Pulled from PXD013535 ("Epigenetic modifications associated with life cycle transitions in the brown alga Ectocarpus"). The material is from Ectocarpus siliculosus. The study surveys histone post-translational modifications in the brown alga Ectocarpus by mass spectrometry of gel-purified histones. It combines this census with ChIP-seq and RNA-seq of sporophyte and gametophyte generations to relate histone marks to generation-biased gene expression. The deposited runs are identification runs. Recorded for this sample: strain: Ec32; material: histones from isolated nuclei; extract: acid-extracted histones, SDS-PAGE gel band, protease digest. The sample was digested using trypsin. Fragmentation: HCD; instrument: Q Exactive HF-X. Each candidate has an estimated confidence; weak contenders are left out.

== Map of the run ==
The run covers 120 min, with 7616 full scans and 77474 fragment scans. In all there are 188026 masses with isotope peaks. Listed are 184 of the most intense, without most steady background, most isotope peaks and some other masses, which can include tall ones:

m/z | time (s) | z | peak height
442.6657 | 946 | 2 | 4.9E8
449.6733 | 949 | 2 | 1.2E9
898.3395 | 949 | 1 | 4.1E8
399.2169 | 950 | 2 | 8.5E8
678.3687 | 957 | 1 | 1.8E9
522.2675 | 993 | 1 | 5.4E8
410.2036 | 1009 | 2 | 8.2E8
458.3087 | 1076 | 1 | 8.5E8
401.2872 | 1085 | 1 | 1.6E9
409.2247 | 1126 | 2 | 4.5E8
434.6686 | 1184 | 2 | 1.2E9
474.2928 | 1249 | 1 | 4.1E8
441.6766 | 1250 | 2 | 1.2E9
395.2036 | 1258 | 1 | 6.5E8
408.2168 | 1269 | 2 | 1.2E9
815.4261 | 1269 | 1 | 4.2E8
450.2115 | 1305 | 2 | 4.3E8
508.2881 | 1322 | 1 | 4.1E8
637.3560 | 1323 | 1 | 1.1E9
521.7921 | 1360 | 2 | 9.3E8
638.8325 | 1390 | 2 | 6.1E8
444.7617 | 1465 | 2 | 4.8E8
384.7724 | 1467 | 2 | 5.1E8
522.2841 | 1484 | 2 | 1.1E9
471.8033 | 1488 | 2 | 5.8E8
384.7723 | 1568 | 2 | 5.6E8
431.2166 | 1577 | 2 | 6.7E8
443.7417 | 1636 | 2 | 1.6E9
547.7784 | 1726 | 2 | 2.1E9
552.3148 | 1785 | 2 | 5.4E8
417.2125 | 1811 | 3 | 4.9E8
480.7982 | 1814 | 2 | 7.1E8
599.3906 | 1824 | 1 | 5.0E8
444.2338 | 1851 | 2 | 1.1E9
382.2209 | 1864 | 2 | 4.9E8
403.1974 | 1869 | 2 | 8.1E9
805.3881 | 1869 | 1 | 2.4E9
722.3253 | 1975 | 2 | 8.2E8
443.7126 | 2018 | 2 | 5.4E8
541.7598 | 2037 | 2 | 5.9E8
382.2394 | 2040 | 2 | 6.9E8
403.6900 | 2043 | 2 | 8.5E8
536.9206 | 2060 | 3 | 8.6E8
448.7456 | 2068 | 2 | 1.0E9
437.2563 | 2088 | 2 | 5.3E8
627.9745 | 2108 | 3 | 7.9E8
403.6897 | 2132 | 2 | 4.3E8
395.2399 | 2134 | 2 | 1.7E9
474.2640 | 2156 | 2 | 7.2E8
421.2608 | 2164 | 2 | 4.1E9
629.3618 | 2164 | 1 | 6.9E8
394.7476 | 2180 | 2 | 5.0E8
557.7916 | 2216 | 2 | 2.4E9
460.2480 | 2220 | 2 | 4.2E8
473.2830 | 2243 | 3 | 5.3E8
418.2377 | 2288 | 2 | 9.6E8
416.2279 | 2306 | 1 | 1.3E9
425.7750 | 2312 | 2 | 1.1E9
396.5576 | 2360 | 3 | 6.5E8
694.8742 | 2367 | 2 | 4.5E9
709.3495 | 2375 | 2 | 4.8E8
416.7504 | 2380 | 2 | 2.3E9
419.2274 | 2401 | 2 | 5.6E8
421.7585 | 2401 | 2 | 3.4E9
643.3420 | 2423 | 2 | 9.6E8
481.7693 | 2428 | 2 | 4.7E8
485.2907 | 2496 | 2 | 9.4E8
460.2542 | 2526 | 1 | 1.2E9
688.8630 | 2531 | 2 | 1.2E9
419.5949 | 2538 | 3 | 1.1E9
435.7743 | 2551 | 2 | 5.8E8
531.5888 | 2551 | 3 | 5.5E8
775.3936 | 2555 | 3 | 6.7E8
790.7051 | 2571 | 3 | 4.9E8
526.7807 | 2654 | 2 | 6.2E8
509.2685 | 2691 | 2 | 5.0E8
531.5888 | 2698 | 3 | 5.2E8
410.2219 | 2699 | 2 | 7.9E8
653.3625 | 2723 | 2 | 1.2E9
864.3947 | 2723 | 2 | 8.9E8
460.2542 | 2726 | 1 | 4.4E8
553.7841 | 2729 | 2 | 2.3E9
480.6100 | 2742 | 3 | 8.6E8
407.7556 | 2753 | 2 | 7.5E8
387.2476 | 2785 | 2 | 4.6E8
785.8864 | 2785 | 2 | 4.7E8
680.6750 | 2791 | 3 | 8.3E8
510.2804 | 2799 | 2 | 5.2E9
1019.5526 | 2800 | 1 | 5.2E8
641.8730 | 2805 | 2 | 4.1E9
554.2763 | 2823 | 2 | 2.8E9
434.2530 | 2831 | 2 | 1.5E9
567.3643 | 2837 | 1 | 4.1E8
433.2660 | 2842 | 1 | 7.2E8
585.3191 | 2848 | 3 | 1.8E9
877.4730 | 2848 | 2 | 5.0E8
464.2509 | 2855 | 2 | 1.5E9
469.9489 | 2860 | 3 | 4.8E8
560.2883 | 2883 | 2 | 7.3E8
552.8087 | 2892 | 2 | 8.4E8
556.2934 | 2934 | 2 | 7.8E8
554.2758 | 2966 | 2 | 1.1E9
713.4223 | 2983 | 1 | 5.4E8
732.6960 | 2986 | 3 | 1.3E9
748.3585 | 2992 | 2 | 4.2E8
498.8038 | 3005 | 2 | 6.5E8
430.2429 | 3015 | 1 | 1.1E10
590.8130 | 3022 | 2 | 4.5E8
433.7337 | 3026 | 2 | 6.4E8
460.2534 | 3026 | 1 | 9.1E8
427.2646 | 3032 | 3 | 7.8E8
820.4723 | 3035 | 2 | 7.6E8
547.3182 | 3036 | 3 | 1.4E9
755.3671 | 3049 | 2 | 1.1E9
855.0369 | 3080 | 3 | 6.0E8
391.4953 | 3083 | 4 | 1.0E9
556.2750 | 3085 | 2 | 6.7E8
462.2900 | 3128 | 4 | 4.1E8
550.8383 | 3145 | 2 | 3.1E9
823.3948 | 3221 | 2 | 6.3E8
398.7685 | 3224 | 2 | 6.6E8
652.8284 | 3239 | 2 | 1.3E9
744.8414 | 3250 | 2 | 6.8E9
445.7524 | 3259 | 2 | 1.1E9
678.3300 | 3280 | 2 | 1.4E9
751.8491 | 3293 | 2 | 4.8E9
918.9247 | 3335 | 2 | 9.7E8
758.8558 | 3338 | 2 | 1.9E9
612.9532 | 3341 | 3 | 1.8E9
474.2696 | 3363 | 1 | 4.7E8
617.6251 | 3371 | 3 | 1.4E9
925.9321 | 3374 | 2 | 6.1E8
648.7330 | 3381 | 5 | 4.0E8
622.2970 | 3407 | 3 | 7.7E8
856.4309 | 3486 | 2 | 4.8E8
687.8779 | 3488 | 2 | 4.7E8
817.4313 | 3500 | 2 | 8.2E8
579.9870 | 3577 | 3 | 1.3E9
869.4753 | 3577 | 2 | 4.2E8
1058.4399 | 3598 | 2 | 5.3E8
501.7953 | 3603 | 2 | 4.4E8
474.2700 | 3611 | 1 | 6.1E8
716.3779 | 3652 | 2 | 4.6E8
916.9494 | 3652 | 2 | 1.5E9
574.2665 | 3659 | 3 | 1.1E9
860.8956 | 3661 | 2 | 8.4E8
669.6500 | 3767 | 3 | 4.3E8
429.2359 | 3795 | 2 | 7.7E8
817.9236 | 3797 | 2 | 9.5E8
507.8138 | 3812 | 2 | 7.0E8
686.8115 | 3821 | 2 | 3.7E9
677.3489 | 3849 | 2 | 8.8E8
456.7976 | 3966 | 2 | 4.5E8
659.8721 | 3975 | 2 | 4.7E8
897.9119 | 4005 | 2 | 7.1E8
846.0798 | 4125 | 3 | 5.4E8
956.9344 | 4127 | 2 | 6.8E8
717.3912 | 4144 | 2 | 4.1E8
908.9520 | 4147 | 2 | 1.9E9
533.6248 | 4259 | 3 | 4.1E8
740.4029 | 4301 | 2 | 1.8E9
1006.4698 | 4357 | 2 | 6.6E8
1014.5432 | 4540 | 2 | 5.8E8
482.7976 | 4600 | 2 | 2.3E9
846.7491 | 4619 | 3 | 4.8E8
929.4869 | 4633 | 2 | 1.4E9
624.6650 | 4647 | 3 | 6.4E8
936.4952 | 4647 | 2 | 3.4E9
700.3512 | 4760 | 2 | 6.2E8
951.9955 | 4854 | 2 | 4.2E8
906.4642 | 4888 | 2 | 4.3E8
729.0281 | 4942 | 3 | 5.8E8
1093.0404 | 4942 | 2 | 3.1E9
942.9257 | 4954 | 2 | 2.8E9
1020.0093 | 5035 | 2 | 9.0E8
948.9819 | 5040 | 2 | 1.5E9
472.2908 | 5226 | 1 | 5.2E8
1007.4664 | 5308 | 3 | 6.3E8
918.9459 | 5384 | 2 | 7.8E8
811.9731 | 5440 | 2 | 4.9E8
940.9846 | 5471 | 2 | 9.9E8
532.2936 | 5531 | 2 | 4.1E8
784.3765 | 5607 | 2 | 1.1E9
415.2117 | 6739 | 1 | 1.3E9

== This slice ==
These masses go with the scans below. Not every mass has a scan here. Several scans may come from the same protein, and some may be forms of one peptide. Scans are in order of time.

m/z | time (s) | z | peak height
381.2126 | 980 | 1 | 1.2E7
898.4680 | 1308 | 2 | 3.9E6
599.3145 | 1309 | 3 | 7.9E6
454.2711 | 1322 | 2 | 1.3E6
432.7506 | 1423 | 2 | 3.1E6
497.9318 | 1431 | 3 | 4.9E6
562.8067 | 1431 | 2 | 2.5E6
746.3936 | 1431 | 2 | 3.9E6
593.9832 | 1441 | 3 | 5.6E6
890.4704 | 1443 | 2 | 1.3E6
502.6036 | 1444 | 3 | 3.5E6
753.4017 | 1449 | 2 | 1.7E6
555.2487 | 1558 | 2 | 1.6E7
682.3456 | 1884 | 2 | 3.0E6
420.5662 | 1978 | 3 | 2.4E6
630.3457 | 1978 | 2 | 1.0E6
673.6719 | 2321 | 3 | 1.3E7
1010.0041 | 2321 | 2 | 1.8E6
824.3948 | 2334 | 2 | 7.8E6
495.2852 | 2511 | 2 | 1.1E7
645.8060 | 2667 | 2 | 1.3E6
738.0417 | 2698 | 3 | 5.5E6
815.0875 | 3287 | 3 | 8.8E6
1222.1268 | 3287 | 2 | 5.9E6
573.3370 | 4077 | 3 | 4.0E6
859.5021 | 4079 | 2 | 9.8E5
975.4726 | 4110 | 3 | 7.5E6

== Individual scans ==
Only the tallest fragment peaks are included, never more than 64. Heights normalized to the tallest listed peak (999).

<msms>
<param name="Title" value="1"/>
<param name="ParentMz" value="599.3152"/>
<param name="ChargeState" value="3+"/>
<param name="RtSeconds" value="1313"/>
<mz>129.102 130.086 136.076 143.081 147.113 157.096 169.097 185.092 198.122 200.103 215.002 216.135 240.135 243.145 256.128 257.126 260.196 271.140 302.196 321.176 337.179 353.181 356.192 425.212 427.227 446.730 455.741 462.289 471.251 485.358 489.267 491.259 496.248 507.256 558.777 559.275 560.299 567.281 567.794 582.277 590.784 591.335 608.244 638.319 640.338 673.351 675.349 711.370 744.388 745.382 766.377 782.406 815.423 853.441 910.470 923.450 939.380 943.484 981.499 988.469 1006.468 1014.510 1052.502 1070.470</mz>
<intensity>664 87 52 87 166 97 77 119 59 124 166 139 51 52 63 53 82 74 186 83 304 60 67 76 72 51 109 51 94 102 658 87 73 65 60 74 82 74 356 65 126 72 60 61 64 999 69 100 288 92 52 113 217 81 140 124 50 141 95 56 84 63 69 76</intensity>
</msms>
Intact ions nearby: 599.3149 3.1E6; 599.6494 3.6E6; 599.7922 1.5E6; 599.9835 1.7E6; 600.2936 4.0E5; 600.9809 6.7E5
Identified fragments:
y7	673.35
y1-H2O	129.10
y5	489.27
y7++	337.18
y8	744.39
y9	815.42
y1	147.11
y11	943.48
b11	910.47
b2	216.14
internal-QA	200.10
internal-AP[+15.9949]	185.09
b9	782.41
b11++	455.74
b8	711.37
b3++	157.10
b12	981.50
y5-H2O	471.25
internal-AA	143.08
y1-NH3	130.09
b12++	491.26
y3	321.18
y6	560.30
b10	853.44
internal-PA	169.10
internal-PAAGQ	425.21
internal-QAA	271.14
internal-PAAGQA	496.25
b10++	427.23
b8++	356.19
b7	640.34
y12	1014.51
internal-AAP[+15.9949]	256.13
internal-AP[+15.9949]AP	353.18
b2-H2O	198.12
internal-PAA	240.14
b11-H2O++	446.73
Peptide call: SKPAAGQAAAGAAAP[+15.9949]APASSK (prob. 0.90)
Source protein: Eukaryotic initiation factor 4B (EIF4B, D7FML6)

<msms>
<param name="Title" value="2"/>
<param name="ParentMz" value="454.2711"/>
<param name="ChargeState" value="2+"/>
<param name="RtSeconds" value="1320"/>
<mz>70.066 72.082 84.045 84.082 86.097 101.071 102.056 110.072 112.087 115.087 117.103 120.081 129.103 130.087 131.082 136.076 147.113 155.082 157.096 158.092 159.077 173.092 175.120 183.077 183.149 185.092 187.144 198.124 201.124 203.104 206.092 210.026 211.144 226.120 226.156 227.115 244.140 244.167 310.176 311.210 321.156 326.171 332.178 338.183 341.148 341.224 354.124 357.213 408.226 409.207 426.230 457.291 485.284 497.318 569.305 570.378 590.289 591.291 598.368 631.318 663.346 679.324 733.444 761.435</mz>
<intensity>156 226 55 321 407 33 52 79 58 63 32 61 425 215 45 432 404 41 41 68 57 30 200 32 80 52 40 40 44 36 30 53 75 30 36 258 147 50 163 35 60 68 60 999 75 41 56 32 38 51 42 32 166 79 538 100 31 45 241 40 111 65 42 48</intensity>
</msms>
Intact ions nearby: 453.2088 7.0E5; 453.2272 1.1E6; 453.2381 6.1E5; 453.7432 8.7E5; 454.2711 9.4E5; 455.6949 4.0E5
Identified fragments:
imm. Y	136.08
y1-H2O	129.10
imm. L/I	86.10
y1	147.11
imm. K-NH3	84.08
b6	598.37
imm. V	72.08
y1-NH3	130.09
b5	485.28
y2	310.18
a6	570.38
imm. R-NH3	112.09
b7	761.44
a5	457.29
Peptide call: RATGVIYK (prob. 0.45) or something else (prob. 0.55)
Source protein: RuvB-like helicase (Esi_0254_0027, D8LJG0), if the peptide is right

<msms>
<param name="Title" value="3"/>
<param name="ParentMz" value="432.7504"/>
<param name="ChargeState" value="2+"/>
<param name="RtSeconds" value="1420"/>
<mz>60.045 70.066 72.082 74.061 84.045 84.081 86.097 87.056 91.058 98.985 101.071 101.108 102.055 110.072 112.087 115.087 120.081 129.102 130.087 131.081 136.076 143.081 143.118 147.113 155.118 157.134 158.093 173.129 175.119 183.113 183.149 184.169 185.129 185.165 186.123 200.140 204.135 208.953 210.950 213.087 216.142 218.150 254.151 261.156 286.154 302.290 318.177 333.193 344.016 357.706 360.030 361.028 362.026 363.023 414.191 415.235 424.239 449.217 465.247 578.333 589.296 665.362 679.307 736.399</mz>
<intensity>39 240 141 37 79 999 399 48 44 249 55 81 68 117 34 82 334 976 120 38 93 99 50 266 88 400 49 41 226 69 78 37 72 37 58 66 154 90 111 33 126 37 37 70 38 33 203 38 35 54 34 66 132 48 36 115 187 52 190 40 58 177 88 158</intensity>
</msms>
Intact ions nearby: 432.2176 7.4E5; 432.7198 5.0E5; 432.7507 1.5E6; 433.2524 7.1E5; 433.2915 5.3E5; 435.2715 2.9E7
Identified fragments:
imm. K-NH3	84.08
y1-H2O	129.10
imm. L/I	86.10
imm. F	120.08
y1	147.11
y4	318.18
y5	465.25
prec-NH3++	424.24
y7	665.36
y8	736.40
y2	204.14
y1-NH3	130.09
a1	101.11
y3	261.16
b2-NH3	183.11
b2	200.14
y2-H2O	186.12
y6	578.33
imm. S	60.05
Peptide call: KASIFGGGK (prob. 0.99)
Source protein: Eukaryotic initiation factor 4B (EIF4B, D7FML6)

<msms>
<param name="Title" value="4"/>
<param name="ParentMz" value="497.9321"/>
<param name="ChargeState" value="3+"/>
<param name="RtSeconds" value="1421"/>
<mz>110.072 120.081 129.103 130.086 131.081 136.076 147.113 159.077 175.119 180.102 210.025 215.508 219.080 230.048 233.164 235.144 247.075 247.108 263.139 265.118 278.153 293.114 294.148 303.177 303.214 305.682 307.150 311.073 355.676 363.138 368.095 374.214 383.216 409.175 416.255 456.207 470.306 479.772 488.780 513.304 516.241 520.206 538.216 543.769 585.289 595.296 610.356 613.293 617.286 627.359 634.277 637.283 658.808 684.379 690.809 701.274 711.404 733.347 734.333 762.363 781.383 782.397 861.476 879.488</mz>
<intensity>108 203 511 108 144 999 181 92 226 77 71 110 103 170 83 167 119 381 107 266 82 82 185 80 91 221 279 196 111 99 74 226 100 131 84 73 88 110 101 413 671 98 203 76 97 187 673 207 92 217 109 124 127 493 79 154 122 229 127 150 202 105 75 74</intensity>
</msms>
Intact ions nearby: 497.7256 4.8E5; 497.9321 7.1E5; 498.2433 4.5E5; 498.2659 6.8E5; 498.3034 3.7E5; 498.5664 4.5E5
Identified fragments:
y6	610.36
b6	516.24
y1-H2O	129.10
y5	513.30
b7++	307.15
y6++	305.68
b7	613.29
b9	781.38
y1	147.11
y7	711.40
b8++	355.68
y10-H2O++	479.77
y1-NH3	130.09
y10++	488.78
y4	416.26
y9-H2O	861.48
y9	879.49
Peptide call: KDSGGAPPATPPPATK (prob. 0.99)
Source protein: Eukaryotic initiation factor 4B (EIF4B, D7FML6)

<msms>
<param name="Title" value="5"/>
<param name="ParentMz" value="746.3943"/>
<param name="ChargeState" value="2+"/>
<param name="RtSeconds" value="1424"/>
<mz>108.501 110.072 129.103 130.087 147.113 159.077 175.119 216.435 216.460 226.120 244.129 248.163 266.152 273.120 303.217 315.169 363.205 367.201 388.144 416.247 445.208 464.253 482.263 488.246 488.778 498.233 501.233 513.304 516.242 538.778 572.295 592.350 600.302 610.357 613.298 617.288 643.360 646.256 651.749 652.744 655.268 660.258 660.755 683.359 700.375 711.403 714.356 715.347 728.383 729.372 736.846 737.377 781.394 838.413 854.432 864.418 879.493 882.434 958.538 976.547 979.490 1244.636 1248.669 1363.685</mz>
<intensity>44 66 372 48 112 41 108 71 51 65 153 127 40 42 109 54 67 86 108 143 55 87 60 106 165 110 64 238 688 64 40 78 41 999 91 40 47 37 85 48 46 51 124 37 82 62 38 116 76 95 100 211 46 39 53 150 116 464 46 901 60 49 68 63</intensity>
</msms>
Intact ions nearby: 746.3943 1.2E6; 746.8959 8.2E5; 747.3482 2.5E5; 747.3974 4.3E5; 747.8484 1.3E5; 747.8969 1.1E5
Same neutral mass as scan 4, at another charge and at about the same time. Shared peaks include scan 4's b9, y1, y4, y5, y6, y7, y9 and y10++.
Identified fragments:
y6	610.36
y10	976.55
b6	516.24
b10	882.43
y1-H2O	129.10
y5	513.30
prec-H2O++	737.38
y10++	488.78
b2	244.13
b10-H2O	864.42
y4	416.25
y2	248.16
y9	879.49
y1	147.11
b6-H2O	498.23
a6	488.25
b7	613.30
internal-PPATP	464.25
internal-PPAT	367.20
y6-H2O	592.35
y14	1248.67
internal-PPPA	363.21
b2-H2O	226.12
b12++	538.78
y15	1363.69
y7	711.40
b11	979.49
b5	445.21
b14	1244.64
y1-NH3	130.09
b9	781.39
y10-H2O	958.54
internal-SGGA	273.12
internal-APP	266.15
Peptide call: KDSGGAPPATPPPATK (prob. 0.99)
Source protein: Eukaryotic initiation factor 4B (EIF4B, D7FML6)

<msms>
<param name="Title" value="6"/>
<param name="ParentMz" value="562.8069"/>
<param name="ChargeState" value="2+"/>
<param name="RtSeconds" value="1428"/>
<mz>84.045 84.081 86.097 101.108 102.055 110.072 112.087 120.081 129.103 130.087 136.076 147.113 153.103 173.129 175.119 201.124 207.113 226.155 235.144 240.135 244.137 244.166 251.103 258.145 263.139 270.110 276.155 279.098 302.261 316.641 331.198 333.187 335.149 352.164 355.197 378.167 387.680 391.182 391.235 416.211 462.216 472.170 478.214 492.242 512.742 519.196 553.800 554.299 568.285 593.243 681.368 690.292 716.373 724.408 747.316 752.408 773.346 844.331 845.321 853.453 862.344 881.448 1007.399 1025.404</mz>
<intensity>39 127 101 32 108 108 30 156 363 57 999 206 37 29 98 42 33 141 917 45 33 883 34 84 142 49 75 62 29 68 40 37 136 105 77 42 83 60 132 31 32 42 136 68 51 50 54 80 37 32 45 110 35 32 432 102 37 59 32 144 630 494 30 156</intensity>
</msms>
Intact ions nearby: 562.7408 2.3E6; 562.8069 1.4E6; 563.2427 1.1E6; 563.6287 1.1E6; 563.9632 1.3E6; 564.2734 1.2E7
Identified fragments:
y2	244.17
b8	881.45
y1-H2O	129.10
y1	147.11
a8	853.45
y2-H2O	226.16
imm. K-NH3	84.08
imm. E	102.06
b7	752.41
imm. L/I	86.10
prec-NH3++	554.30
y3-H2O	355.20
y1-NH3	130.09
prec-H2O++	553.80
b6	681.37
imm. E-H2O	84.05
b5	568.29
imm. K	101.11
a7	724.41
imm. R-NH3	112.09
Peptide call: RPNAELAEPK (prob. 0.85) or something else (prob. 0.15)
Source protein: Uncharacterized protein (Esi_0013_0035, D8LE64)
Apparently also in the isolation window: VYDGPDSDEK/2 at m/z 562.74, with b2 263.14, y2 276.16, b3 378.17, y3 391.18, y4 478.21, y5 593.24, y6 690.29, y7 747.32, y8 862.34, y9 1025.40

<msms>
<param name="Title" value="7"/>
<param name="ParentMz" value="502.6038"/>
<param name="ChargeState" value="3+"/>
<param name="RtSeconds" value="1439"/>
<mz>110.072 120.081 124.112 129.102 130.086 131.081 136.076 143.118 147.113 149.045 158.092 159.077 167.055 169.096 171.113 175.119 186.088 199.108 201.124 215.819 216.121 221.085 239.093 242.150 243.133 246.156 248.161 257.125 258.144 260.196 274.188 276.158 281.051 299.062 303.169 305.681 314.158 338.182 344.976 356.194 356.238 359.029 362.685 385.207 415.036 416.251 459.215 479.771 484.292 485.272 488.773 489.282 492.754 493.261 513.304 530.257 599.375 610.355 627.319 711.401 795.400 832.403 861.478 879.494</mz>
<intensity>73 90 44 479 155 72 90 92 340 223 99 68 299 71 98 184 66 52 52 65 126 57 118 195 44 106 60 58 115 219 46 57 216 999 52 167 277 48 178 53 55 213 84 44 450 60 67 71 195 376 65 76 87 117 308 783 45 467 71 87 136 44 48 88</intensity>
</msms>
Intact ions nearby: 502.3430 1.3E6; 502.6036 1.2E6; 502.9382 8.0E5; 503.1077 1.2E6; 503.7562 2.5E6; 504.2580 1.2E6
Identified fragments: no assignments
Peptide call: none found

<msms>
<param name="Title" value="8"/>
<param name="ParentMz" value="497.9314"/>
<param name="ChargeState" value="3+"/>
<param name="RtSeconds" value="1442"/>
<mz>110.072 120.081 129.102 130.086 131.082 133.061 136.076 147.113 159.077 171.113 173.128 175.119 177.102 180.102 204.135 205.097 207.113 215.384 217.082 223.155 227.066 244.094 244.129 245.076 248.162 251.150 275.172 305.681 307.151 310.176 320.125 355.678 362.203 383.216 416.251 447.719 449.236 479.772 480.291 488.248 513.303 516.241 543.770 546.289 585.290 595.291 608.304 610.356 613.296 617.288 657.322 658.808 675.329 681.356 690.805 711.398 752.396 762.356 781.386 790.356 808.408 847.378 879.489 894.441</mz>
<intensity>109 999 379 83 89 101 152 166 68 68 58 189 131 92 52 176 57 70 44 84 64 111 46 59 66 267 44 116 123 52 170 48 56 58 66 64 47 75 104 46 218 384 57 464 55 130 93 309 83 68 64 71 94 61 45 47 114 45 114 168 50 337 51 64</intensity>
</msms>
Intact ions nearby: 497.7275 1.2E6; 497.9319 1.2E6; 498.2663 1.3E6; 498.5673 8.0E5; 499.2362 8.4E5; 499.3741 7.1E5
The same neutral mass as scan 5, at another charge and at about the same time. Recurring here: scan 5's b9, y1, y2, y4, y5, y6, y7 and y9.
Identified fragments:
b6	516.24
y1-H2O	129.10
y6	610.36
y5	513.30
y1	147.11
b7++	307.15
y6++	305.68
b9	781.39
b7	613.30
y1-NH3	130.09
y10-H2O++	479.77
y4	416.25
y2	248.16
y9	879.49
b8++	355.68
y7	711.40
b2	244.13
a6	488.25
Peptide call: KDSGGAPPATPPPATK (prob. 0.99)
Source protein: Eukaryotic initiation factor 4B (EIF4B, D7FML6)
Apparently also in the isolation window: FGDEPSSAGK/2 at m/z 497.73, with y2 204.14, b2 205.10, y3 275.17, b3 320.13, y4 362.20, y5 449.24, y6 546.29, y7 675.33, y8 790.36, y9 847.38

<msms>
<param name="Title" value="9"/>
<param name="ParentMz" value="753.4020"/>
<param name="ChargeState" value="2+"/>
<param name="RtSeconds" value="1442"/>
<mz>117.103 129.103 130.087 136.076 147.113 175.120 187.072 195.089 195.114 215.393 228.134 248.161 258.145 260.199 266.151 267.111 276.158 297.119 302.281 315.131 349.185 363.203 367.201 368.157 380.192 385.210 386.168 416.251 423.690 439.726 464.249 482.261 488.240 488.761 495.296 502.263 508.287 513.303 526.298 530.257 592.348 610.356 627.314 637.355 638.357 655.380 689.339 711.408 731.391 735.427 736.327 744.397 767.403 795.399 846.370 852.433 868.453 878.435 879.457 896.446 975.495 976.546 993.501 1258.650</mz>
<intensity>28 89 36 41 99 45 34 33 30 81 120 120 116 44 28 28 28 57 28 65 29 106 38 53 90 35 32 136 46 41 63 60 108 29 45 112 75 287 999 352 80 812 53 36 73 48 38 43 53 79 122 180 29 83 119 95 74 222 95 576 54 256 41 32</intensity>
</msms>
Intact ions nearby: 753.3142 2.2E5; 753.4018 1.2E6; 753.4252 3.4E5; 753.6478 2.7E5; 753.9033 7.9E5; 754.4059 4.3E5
Identified fragments: no assignments
Peptide call: no peptide assigned

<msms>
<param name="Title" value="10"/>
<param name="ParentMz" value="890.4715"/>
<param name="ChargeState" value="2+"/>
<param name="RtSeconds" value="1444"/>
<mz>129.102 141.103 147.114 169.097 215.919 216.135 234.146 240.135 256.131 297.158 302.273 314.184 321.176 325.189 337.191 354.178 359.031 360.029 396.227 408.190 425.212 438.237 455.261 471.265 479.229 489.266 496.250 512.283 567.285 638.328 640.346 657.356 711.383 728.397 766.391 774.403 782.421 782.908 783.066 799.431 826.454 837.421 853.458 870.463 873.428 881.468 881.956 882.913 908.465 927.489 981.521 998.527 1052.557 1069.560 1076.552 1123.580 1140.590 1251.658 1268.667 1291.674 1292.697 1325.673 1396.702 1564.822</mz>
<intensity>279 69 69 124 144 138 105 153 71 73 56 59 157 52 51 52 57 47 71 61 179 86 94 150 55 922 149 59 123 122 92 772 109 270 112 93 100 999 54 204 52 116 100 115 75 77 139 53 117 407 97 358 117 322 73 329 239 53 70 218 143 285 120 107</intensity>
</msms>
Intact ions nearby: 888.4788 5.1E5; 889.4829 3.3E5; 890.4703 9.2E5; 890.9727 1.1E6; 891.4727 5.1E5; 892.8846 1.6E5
Compared with scan 1, the neutral mass is about 16.00 Da lighter. Shared peaks include that scan's b7, b8, b9, b10, b12, y1, y3 and y5. Moved by the same mass: scan 1's y7 to 657.36, y8 to 728.40, y9 to 799.43, y11 to 927.49, y12 to 998.53.
Identified fragments:
y19++	782.91
y5	489.27
y7	657.36
y11	927.49
y12	998.53
b14	1123.58
y13	1069.56
y16	1325.67
y1-H2O	129.10
y8	728.40
y14	1140.59
b16	1291.67
y9	799.43
internal-PAAGQ	425.21
y3	321.18
internal-PAA	240.14
y5-H2O	471.27
internal-PAAGQA	496.25
prec-NH3++	881.96
b2	216.14
internal-PA	169.10
y17	1396.70
b13	1052.56
y10	870.46
b8	711.38
y19	1564.82
y2	234.15
b10	853.46
b9	782.42
b12	981.52
b5	455.26
y19-NH3++	774.40
b7	640.35
b5-NH3	438.24
prec-H2O++	881.47
internal-PAAG	297.16
internal-PAS	256.13
y15	1268.67
y1	147.11
internal-PA-CO	141.10
b6	512.28
Peptide call: SKPAAGQAAAGAAAPAPASSK (prob. 0.99)
Source protein: Eukaryotic initiation factor 4B (EIF4B, D7FML6)

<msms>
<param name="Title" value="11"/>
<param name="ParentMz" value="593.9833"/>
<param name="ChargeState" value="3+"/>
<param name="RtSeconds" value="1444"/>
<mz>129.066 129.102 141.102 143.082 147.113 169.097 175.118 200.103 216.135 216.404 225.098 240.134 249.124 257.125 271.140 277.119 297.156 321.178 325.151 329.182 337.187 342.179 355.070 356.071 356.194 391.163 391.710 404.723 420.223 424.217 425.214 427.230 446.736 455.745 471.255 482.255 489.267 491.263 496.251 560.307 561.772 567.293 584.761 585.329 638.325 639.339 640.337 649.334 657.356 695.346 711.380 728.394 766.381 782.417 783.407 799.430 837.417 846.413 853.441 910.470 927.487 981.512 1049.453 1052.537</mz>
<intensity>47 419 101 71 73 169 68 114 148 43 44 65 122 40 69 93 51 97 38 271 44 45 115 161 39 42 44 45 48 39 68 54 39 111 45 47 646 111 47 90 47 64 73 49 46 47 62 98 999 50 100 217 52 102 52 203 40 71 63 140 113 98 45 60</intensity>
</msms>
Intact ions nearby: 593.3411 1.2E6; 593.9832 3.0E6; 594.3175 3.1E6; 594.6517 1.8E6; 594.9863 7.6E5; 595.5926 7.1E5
Same neutral mass as scan 10, at another charge and at about the same time. Shared peaks include that scan's b13, y1, y3, y5, y7, y8, y9 and y11.
Identified fragments:
y7	657.36
y5	489.27
y1-H2O	129.10
y7++	329.18
y8	728.39
y9	799.43
internal-PA	169.10
b2	216.14
b11	910.47
internal-QA	200.10
y11	927.49
b11++	455.75
b12++	491.26
b9	782.42
internal-PA-CO	141.10
b8	711.38
b12	981.51
y3	321.18
y6	560.31
y1	147.11
internal-AA	143.08
internal-QAA	271.14
internal-PAAGQ	425.21
internal-PAA	240.13
b10	853.44
b7	640.34
b13	1052.54
b10++	427.23
internal-PAAG	297.16
b12-H2O++	482.26
internal-PAAGQA	496.25
y7-H2O	639.34
internal-AG	129.07
internal-QAAA	342.18
y5-H2O	471.26
internal-APAP	337.19
b9++	391.71
internal-AGQ	257.13
b8++	356.19
b11-H2O++	446.74
internal-PAPAS	424.22
Peptide call: SKPAAGQAAAGAAAPAPASSK (prob. 0.99)
Source protein: Eukaryotic initiation factor 4B (EIF4B, D7FML6)

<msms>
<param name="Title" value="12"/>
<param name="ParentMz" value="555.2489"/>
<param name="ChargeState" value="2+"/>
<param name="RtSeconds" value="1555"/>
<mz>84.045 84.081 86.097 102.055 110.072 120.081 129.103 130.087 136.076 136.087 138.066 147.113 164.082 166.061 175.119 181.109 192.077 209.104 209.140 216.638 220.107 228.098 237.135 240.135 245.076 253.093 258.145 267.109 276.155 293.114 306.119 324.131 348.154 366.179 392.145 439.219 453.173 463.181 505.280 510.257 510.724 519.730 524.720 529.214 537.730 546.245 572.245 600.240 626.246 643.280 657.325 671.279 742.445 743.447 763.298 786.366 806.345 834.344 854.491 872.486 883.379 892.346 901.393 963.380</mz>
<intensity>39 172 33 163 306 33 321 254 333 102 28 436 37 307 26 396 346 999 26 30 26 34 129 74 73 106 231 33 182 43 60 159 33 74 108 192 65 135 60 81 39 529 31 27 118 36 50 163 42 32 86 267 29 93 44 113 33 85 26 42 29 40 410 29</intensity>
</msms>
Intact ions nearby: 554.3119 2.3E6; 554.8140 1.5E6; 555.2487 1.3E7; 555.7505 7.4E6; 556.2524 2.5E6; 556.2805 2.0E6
Identified fragments:
b2	209.10
y8++	519.73
y1	147.11
y7	901.39
a2	181.11
imm. Y	136.08
y1-H2O	129.10
imm. H	110.07
b6	671.28
y1-NH3	130.09
y2-H2O	258.15
y3	439.22
y2	276.16
imm. K-NH3	84.08
imm. E	102.06
b5	600.24
b3	324.13
internal-DEFA	463.18
y6	786.37
internal-DEF	392.15
internal-HD	253.09
y5	657.33
b7	834.34
y4	510.26
internal-DE	245.08
b4	453.17
b3-H2O	306.12
a5	572.25
internal-YE	293.11
imm. E-H2O	84.05
y8-H2O++	510.72
prec-H2O++	546.25
imm. F	120.08
a7	806.35
internal-EFA	348.15
a6	643.28
b8	963.38
y7-H2O	883.38
Peptide call: AHDEFAYEK (prob. 0.99)
Source protein: Eukaryotic initiation factor 4B (EIF4B, D7FML6)

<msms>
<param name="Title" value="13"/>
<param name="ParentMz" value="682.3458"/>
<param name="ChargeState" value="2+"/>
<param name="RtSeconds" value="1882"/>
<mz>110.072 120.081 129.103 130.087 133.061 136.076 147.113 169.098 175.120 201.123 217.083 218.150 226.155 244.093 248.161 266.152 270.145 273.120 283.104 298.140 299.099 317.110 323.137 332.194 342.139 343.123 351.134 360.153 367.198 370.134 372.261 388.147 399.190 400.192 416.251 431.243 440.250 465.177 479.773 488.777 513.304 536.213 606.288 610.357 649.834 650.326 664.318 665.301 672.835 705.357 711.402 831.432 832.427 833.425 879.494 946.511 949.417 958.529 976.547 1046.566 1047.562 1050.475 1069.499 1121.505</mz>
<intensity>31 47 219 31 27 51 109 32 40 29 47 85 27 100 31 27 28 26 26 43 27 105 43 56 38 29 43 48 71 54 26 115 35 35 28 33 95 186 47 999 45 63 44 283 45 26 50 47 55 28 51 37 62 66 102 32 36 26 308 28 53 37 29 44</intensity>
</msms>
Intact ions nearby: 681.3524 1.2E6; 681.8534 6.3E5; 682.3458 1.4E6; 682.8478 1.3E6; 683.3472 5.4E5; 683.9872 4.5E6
Relative to scan 8, this peptide measures about 128.10 Da lighter. Recurring here: that scan's y1, y2, y4, y5, y6, y7 and y9. Shifted by that mass: that scan's b6 to 388.15 (b5 here).
Identified fragments:
y10++	488.78
y10	976.55
y6	610.36
y1-H2O	129.10
b5	388.15
y1	147.11
b4	317.11
y9	879.49
y9++	440.25
internal-PPAT	367.20
b5-H2O	370.13
y7	711.40
a5	360.15
y10-H2O++	479.77
y5	513.30
y9-H2O++	431.24
internal-AP	169.10
y2	248.16
y1-NH3	130.09
y4	416.25
internal-PAT	270.15
internal-APP	266.15
b4-H2O	299.10
y10-H2O	958.53
internal-SGGA	273.12
Peptide call: DSGGAPPATPPPATK (prob. 0.99)
Source protein: Eukaryotic initiation factor 4B (EIF4B, D7FML6)

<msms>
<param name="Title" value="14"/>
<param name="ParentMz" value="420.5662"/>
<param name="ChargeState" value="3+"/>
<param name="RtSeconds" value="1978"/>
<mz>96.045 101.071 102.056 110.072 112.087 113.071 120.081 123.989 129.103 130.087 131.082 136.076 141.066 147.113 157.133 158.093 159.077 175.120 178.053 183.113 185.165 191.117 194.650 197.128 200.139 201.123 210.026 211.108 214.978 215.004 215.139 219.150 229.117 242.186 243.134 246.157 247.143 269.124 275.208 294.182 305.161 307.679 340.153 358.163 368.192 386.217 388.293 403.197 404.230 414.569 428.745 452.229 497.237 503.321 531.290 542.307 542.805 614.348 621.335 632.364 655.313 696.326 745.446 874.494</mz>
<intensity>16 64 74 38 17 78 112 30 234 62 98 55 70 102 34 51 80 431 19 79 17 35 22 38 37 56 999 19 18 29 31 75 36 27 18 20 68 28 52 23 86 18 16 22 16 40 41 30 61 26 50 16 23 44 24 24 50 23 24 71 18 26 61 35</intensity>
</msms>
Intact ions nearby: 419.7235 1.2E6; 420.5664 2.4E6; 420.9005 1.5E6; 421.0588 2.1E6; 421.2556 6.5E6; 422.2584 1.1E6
Identified fragments:
y1-H2O	129.10
y1	147.11
a2	131.08
b2	159.08
imm. E	102.06
y5	632.36
b2-H2O	141.07
imm. Q	101.07
y1-NH3	130.09
y6	745.45
y2	275.21
y7-H2O++	428.75
y9-NH3++	542.81
y4	503.32
y3	388.29
y7	874.49
b3-H2O	269.12
y9-H2O++	542.31
b5-H2O	497.24
y5-H2O	614.35
internal-IED	358.16
y3++	194.65
y5-H2O++	307.68
internal-IED-H2O	340.15
b4-H2O	368.19
Peptide call: GTQVEIEDIKK (prob. 0.99)
Source protein: RuvB-like helicase (Esi_0254_0027, D8LJG0)

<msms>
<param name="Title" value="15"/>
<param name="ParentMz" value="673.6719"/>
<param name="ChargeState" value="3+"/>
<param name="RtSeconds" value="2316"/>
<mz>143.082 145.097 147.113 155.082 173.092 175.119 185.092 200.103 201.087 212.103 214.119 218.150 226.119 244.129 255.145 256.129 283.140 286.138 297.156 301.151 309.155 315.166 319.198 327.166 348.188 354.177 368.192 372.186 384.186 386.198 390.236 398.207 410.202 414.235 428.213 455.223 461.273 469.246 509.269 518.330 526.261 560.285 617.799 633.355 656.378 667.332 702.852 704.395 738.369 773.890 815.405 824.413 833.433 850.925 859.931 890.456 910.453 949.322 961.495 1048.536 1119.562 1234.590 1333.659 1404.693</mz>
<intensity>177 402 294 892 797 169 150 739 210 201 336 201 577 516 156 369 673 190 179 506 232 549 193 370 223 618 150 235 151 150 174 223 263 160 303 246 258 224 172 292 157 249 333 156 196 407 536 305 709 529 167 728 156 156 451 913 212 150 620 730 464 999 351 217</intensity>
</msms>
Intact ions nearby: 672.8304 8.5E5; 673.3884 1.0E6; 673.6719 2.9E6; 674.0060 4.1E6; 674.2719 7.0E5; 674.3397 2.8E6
Identified fragments:
y13	1234.59
y9	890.46
internal-AT-H2O	155.08
internal-AT	173.09
b3	200.10
y11	1048.54
y18++	824.41
y16++	738.37
b4-H2O	283.14
y10	961.50
b5-H2O	354.18
internal-ADK	315.17
y15++	702.85
y17++	773.89
internal-DK	244.13
b4	301.15
y12	1119.56
y19++	859.93
y14++	667.33
internal-AT-CO	145.10
y14	1333.66
internal-AAA	214.12
y13++	617.80
y7	704.40
y1	147.11
y5	518.33
y12++	560.29
b6-H2O	455.22
b5	372.19
y15	1404.69
y20++	910.45
internal-EA	201.09
y2	218.15
y3	319.20
internal-AVD	286.14
internal-AA	143.08
y4	390.24
b7-H2O	526.26
y8	833.43
y19-H2O++	850.93
y6	633.36
Peptide call: GAATATAAAVDASAGEADKATAK (prob. 0.99)
Source protein: Eukaryotic initiation factor 4B (EIF4B, D7FML6)

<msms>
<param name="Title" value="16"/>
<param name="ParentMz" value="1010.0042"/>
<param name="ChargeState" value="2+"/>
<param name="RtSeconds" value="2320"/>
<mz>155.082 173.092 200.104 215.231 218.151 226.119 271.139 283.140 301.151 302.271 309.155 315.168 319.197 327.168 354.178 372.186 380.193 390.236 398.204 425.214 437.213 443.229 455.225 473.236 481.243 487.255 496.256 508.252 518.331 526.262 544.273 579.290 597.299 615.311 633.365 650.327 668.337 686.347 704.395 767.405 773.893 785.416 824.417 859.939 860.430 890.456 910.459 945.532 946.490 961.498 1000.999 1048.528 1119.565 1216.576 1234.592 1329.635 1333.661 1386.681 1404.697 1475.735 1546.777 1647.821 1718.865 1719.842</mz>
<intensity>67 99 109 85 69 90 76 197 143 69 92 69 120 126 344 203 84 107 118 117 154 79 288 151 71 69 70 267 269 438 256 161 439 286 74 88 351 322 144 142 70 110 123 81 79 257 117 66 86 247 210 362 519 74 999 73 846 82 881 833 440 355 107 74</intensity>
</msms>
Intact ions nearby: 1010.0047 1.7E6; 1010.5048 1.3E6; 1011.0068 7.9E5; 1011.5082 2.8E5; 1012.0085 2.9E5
The same neutral mass as scan 15, at another charge and at about the same time. Recurring here: scan 15's y12, y13, y14, y15, y17++, y18++, y19++ and y20++.
Identified fragments:
y13	1234.59
y15	1404.70
y14	1333.66
y16	1475.74
y12	1119.57
y17	1546.78
b8-H2O	597.30
b7-H2O	526.26
y11	1048.53
y18	1647.82
b9-H2O	668.34
b5-H2O	354.18
b9	686.35
b6-H2O	455.23
b8	615.31
y5	518.33
y9	890.46
b7	544.27
y10	961.50
prec-H2O++	1001.00
b5	372.19
b4-H2O	283.14
b6	473.24
y7	704.40
b4	301.15
b10-H2O	767.41
y18++	824.42
y3	319.20
y20++	910.46
b10	785.42
b3	200.10
y4	390.24
y19	1718.87
internal-AT	173.09
y15-H2O	1386.68
y19++	859.94
y6	633.37
y13-H2O	1216.58
y17++	773.89
y2	218.15
internal-ADK	315.17
internal-AT-H2O	155.08
Peptide call: GAATATAAAVDASAGEADKATAK (prob. 0.99)
Source protein: Eukaryotic initiation factor 4B (EIF4B, D7FML6)

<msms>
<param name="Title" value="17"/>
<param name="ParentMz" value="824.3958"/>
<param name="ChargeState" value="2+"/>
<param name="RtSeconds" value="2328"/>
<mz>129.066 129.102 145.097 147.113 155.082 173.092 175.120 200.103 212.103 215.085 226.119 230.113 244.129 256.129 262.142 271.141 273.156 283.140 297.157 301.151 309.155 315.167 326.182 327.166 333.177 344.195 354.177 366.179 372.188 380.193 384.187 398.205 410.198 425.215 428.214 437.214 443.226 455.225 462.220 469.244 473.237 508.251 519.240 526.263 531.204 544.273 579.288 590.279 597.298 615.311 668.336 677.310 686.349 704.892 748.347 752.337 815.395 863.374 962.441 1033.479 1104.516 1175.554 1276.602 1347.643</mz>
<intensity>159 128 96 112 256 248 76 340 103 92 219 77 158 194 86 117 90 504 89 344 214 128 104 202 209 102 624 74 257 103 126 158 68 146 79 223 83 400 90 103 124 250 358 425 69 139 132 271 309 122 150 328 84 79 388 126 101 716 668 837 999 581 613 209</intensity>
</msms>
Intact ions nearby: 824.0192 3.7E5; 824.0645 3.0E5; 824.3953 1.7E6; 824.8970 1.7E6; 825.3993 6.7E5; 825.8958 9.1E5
Against scan 16, the neutral mass is about 371.22 Da lighter. Recurring here: scan 16's b3, b4, b5, b6, b7, b8 and b9. Shifted by that mass: scan 16's y5 to 147.11 (y1 here), y6 to 262.14 (y2 here), y7 to 333.18 (y3 here), y9 to 519.24 (y5 here), y10 to 590.28 (y6 here).
Identified fragments:
y12	1104.52
y11	1033.48
y9	863.37
y10	962.44
b5-H2O	354.18
y14	1276.60
y13	1175.55
b4-H2O	283.14
b7-H2O	526.26
b6-H2O	455.23
y8	748.35
y5	519.24
b4	301.15
b3	200.10
y7	677.31
b8-H2O	597.30
y6	590.28
b5	372.19
internal-AT-H2O	155.08
internal-AT	173.09
y15	1347.64
y3	333.18
b2	129.07
y2-H2O	244.13
b9-H2O	668.34
b7	544.27
y1-H2O	129.10
y3-H2O	315.17
b6	473.24
b8	615.31
y1	147.11
internal-ASA-H2O	212.10
a5	344.20
prec-H2O++	815.40
internal-AT-CO	145.10
y4	462.22
a4	273.16
y2	262.14
b9	686.35
internal-ASA	230.11
Peptide call: GAATATAAAVDASAGEADK (prob. 0.99)
Source protein: Eukaryotic initiation factor 4B (EIF4B, D7FML6)

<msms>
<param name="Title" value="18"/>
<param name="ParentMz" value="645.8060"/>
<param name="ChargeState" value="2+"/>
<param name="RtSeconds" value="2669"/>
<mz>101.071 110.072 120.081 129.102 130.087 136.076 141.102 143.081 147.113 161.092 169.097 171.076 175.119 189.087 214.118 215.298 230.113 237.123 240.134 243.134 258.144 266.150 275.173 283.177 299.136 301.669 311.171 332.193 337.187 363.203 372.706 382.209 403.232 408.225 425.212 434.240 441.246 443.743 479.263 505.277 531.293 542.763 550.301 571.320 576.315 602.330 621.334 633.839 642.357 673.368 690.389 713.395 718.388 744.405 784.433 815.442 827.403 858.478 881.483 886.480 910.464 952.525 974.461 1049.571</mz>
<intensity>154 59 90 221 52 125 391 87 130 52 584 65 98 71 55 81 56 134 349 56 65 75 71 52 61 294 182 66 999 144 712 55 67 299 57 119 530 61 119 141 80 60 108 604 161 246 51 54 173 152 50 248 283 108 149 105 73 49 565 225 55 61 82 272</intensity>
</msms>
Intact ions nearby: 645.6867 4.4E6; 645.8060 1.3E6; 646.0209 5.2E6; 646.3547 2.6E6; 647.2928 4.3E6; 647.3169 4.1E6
Identified fragments:
y1-H2O	129.10
imm. Q	101.07
y1	147.11
imm. Y	136.08
imm. F	120.08
y7	974.46
y6	827.40
y2	275.17
b2	189.09
y2-NH3	258.14
b2-H2O	171.08
b3-H2O	299.14
y8-H2O++	542.76
y7-CH4SO	910.46
y1-NH3	130.09
a2	161.09
Peptide call: STQFLM[+15.9949]EYQK (prob. 0.90)
Source protein: RuvB-like helicase (Esi_0254_0027, D8LJG0)

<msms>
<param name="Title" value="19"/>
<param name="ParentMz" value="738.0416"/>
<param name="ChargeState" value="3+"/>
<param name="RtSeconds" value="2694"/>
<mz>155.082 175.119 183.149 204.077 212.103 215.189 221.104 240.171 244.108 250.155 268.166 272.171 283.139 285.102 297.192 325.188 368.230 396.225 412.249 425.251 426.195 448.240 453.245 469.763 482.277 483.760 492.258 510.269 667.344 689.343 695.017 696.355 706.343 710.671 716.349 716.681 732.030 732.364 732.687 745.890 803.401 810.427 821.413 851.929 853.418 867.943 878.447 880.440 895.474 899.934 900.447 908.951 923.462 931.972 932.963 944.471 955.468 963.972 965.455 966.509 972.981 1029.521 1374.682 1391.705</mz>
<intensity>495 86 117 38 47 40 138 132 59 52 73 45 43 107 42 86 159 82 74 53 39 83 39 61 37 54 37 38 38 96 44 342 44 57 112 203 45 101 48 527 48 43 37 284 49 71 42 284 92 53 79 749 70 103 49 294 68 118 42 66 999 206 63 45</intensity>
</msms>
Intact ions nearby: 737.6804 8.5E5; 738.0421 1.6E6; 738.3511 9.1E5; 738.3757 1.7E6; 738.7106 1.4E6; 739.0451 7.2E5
Identified fragments:
y21++	972.98
y19++	908.95
y15++	745.89
b2	155.08
y14++	696.36
y20++	944.47
y17++	851.93
y18++	880.44
y22++	1029.52
a5	368.23
a3	240.17
y21-H2O++	963.97
prec-NH3+++	732.36
y8	895.47
y1	175.12
b4	325.19
y8++	448.24
b5	396.23
b3	268.17
y9	966.51
y14-NH3	1374.68
y9++	483.76
a6	425.25
b3-H2O	250.16
y16++	803.40
internal-GGP	212.10
y14	1391.71
y2	272.17
internal-AGGP	283.14
y8-NH3	878.45
a4	297.19
internal-PAGAE	426.20
b6	453.25
b7	510.27
b7-H2O	492.26
b10	821.41
Peptide call: GPIGAGGPDVPAGAEAPPSGERPR (prob. 0.99)
Source protein: Eukaryotic initiation factor 4B (EIF4B, D7FML6)

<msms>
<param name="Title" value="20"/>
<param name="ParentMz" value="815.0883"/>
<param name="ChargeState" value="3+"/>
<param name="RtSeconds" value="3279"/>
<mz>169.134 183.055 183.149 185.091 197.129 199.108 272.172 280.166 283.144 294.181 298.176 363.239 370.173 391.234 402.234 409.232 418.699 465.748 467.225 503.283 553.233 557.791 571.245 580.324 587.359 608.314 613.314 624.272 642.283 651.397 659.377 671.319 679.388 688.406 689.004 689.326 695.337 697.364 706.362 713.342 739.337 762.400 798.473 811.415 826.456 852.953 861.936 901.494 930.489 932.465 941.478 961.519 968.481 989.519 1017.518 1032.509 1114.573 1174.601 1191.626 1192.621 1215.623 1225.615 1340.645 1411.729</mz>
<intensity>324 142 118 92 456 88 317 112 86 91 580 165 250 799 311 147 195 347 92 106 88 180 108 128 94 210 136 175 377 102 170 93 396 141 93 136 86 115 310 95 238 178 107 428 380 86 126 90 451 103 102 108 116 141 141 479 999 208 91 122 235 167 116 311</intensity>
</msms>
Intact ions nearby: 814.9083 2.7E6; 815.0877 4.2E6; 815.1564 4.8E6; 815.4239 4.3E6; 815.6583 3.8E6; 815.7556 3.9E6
Identified fragments:
y12	1114.57
internal-PPPV	391.23
internal-PVT	298.18
b13	1032.51
internal-PV	197.13
y10	930.49
b9	642.28
y10++	465.75
internal-PV-CO	169.13
y4	402.23
b10	739.34
y13	1215.62
y13++	608.31
y12++	557.79
y8	762.40
b9-H2O	624.27
y11	1017.52
y15-H2O++	697.36
internal-PVT-H2O	280.17
b8	571.25
y5	503.28
internal-PPPVPV	587.36
internal-PS	185.09
internal-PPV	294.18
y19++	901.49
b8-H2O	553.23
internal-TP	199.11
Peptide call: AAGGAGADAPPPVPVTPSPASTATPASK (prob. 0.90)
Source protein: Eukaryotic initiation factor 4B (EIF4B, D7FML6)

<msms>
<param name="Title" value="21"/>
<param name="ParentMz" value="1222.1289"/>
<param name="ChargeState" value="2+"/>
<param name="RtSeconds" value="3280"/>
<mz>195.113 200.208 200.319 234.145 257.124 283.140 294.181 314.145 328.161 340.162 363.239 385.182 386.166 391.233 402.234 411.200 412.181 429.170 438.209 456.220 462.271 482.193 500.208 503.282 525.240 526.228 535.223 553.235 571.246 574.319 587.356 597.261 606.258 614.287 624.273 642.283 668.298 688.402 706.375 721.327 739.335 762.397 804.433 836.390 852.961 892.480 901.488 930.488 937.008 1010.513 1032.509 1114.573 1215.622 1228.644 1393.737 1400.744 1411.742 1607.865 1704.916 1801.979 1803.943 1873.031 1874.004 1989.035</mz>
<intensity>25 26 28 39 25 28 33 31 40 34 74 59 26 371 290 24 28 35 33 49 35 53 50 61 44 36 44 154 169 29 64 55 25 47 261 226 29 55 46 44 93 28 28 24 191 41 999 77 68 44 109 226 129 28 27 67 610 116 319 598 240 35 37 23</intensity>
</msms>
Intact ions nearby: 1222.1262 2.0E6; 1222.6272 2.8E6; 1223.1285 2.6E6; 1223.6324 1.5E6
The same neutral mass as scan 20, in a different charge state and at about the same time. Shared peaks include scan 20's b13, y4, y5, y8, y10, y12, y13 and y19++.
Identified fragments:
y19++	901.49
y15	1411.74
y19	1801.98
internal-PPPV	391.23
y18	1704.92
y4	402.23
b9-H2O	624.27
b9	642.28
y12	1114.57
y18++	852.96
b8	571.25
b8-H2O	553.24
y13	1215.62
y17	1607.87
b13	1032.51
b10	739.34
y10	930.49
y20++	937.01
internal-PPPVPV	587.36
y5	503.28
b6	385.18
b7	456.22
a9	614.29
y15++	706.38
b10-H2O	721.33
y19-H2O++	892.48
b5	328.16
y2	234.15
b7-H2O	438.21
internal-PPV	294.18
y6	574.32
y8	762.40
y17++	804.43
y15-H2O	1393.74
internal-PP	195.11
b4	257.12
b11	836.39
Peptide call: AAGGAGADAPPPVPVTPSPASTATPASK (prob. 0.99)
Source protein: Eukaryotic initiation factor 4B (EIF4B, D7FML6)

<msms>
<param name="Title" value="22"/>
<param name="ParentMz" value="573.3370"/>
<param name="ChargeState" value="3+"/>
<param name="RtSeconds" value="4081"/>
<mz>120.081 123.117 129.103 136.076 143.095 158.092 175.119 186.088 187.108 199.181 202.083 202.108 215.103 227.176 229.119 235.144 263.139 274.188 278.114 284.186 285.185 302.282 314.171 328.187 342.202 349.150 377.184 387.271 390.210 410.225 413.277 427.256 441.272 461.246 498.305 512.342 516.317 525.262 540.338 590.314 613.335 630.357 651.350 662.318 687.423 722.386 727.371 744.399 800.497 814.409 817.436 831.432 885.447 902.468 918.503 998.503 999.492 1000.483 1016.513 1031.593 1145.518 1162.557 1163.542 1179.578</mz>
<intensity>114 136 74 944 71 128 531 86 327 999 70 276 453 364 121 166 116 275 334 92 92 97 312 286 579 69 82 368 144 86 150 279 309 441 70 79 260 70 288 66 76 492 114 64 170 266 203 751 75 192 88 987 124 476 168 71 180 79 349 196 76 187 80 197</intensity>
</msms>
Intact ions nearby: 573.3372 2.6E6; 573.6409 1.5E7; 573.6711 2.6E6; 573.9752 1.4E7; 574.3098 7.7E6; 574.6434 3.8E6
Identified fragments:
y1	175.12
y4	461.25
b3	314.17
b7	722.39
b10	1031.59
y6	687.42
b9	918.50
y3	390.21
y1-NH3	158.09
b6	651.35
b8++	410.23
y7	800.50
Peptide call: ALESHLAPVLIIATNR (prob. 0.99)
Source protein: RuvB-like helicase (Esi_0254_0027, D8LJG0)

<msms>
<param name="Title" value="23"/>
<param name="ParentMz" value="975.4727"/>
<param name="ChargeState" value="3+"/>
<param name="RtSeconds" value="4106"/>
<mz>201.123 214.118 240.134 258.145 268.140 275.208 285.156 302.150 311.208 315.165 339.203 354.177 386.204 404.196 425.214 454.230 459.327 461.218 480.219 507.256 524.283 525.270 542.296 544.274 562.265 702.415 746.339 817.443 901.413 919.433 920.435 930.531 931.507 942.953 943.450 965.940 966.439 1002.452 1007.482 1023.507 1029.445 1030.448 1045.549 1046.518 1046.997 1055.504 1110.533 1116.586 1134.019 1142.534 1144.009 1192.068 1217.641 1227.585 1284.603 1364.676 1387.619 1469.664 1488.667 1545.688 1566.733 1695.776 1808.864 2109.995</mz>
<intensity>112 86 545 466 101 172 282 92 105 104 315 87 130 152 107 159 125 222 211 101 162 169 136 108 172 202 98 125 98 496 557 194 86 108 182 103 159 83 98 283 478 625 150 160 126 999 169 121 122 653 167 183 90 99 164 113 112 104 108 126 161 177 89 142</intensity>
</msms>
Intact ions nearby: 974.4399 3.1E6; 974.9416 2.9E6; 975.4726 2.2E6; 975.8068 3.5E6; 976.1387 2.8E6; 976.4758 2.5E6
Identified fragments: no assignments
Peptide call: no reliable match

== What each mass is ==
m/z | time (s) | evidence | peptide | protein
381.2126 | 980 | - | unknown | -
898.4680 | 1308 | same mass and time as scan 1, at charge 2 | SKPAAGQAAAGAAAP[+15.9949]APASSK | EIF4B
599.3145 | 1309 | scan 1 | SKPAAGQAAAGAAAP[+15.9949]APASSK | EIF4B
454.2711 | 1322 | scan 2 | RATGVIYK (only a guess) | RuvB-like helicase (D8LJG0), if the peptide is right
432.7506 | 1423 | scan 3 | KASIFGGGK | EIF4B
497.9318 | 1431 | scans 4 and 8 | KDSGGAPPATPPPATK | EIF4B
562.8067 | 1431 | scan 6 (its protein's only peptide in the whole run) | RPNAELAEPK | Uncharacterized protein (D8LE64) (rests on one peptide)
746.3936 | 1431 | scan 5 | KDSGGAPPATPPPATK | EIF4B
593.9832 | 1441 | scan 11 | SKPAAGQAAAGAAAPAPASSK | EIF4B
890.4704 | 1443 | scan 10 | SKPAAGQAAAGAAAPAPASSK | EIF4B
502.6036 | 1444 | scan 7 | unknown | -
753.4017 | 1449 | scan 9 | unknown | -
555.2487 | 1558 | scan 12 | AHDEFAYEK | EIF4B
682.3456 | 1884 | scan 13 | DSGGAPPATPPPATK | EIF4B
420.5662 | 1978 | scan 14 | GTQVEIEDIKK | RuvB-like helicase (D8LJG0)
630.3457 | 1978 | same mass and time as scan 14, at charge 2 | GTQVEIEDIKK | RuvB-like helicase (D8LJG0)
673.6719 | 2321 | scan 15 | GAATATAAAVDASAGEADKATAK | EIF4B
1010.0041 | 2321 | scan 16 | GAATATAAAVDASAGEADKATAK | EIF4B
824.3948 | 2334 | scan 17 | GAATATAAAVDASAGEADK | EIF4B
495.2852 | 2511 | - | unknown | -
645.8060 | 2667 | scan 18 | STQFLM[+15.9949]EYQK | RuvB-like helicase (D8LJG0)
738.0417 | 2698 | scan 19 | GPIGAGGPDVPAGAEAPPSGERPR | EIF4B
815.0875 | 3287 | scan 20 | AAGGAGADAPPPVPVTPSPASTATPASK | EIF4B
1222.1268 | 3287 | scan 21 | AAGGAGADAPPPVPVTPSPASTATPASK | EIF4B
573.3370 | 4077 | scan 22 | ALESHLAPVLIIATNR | RuvB-like helicase (D8LJG0)
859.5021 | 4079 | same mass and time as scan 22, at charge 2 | ALESHLAPVLIIATNR | RuvB-like helicase (D8LJG0)
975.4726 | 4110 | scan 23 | unknown | -

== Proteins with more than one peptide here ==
- Scans 1, 3, 4, 5, 8, 10, 11, 12, 13, 15, 16, 17, 19, 20 and 21: 9 peptides of Eukaryotic initiation factor 4B (EIF4B, D7FML6). These scans cover residues 324-347, 354-392, 468-511 and 532-554 of its 568 residues.
- Scans 14, 18 and 22: 3 peptides of RuvB-like helicase (Esi_0254_0027, D8LJG0). These scans cover residues 314-329, 417-427 and 438-447 of its 481 residues. Scan 2 may belong here too.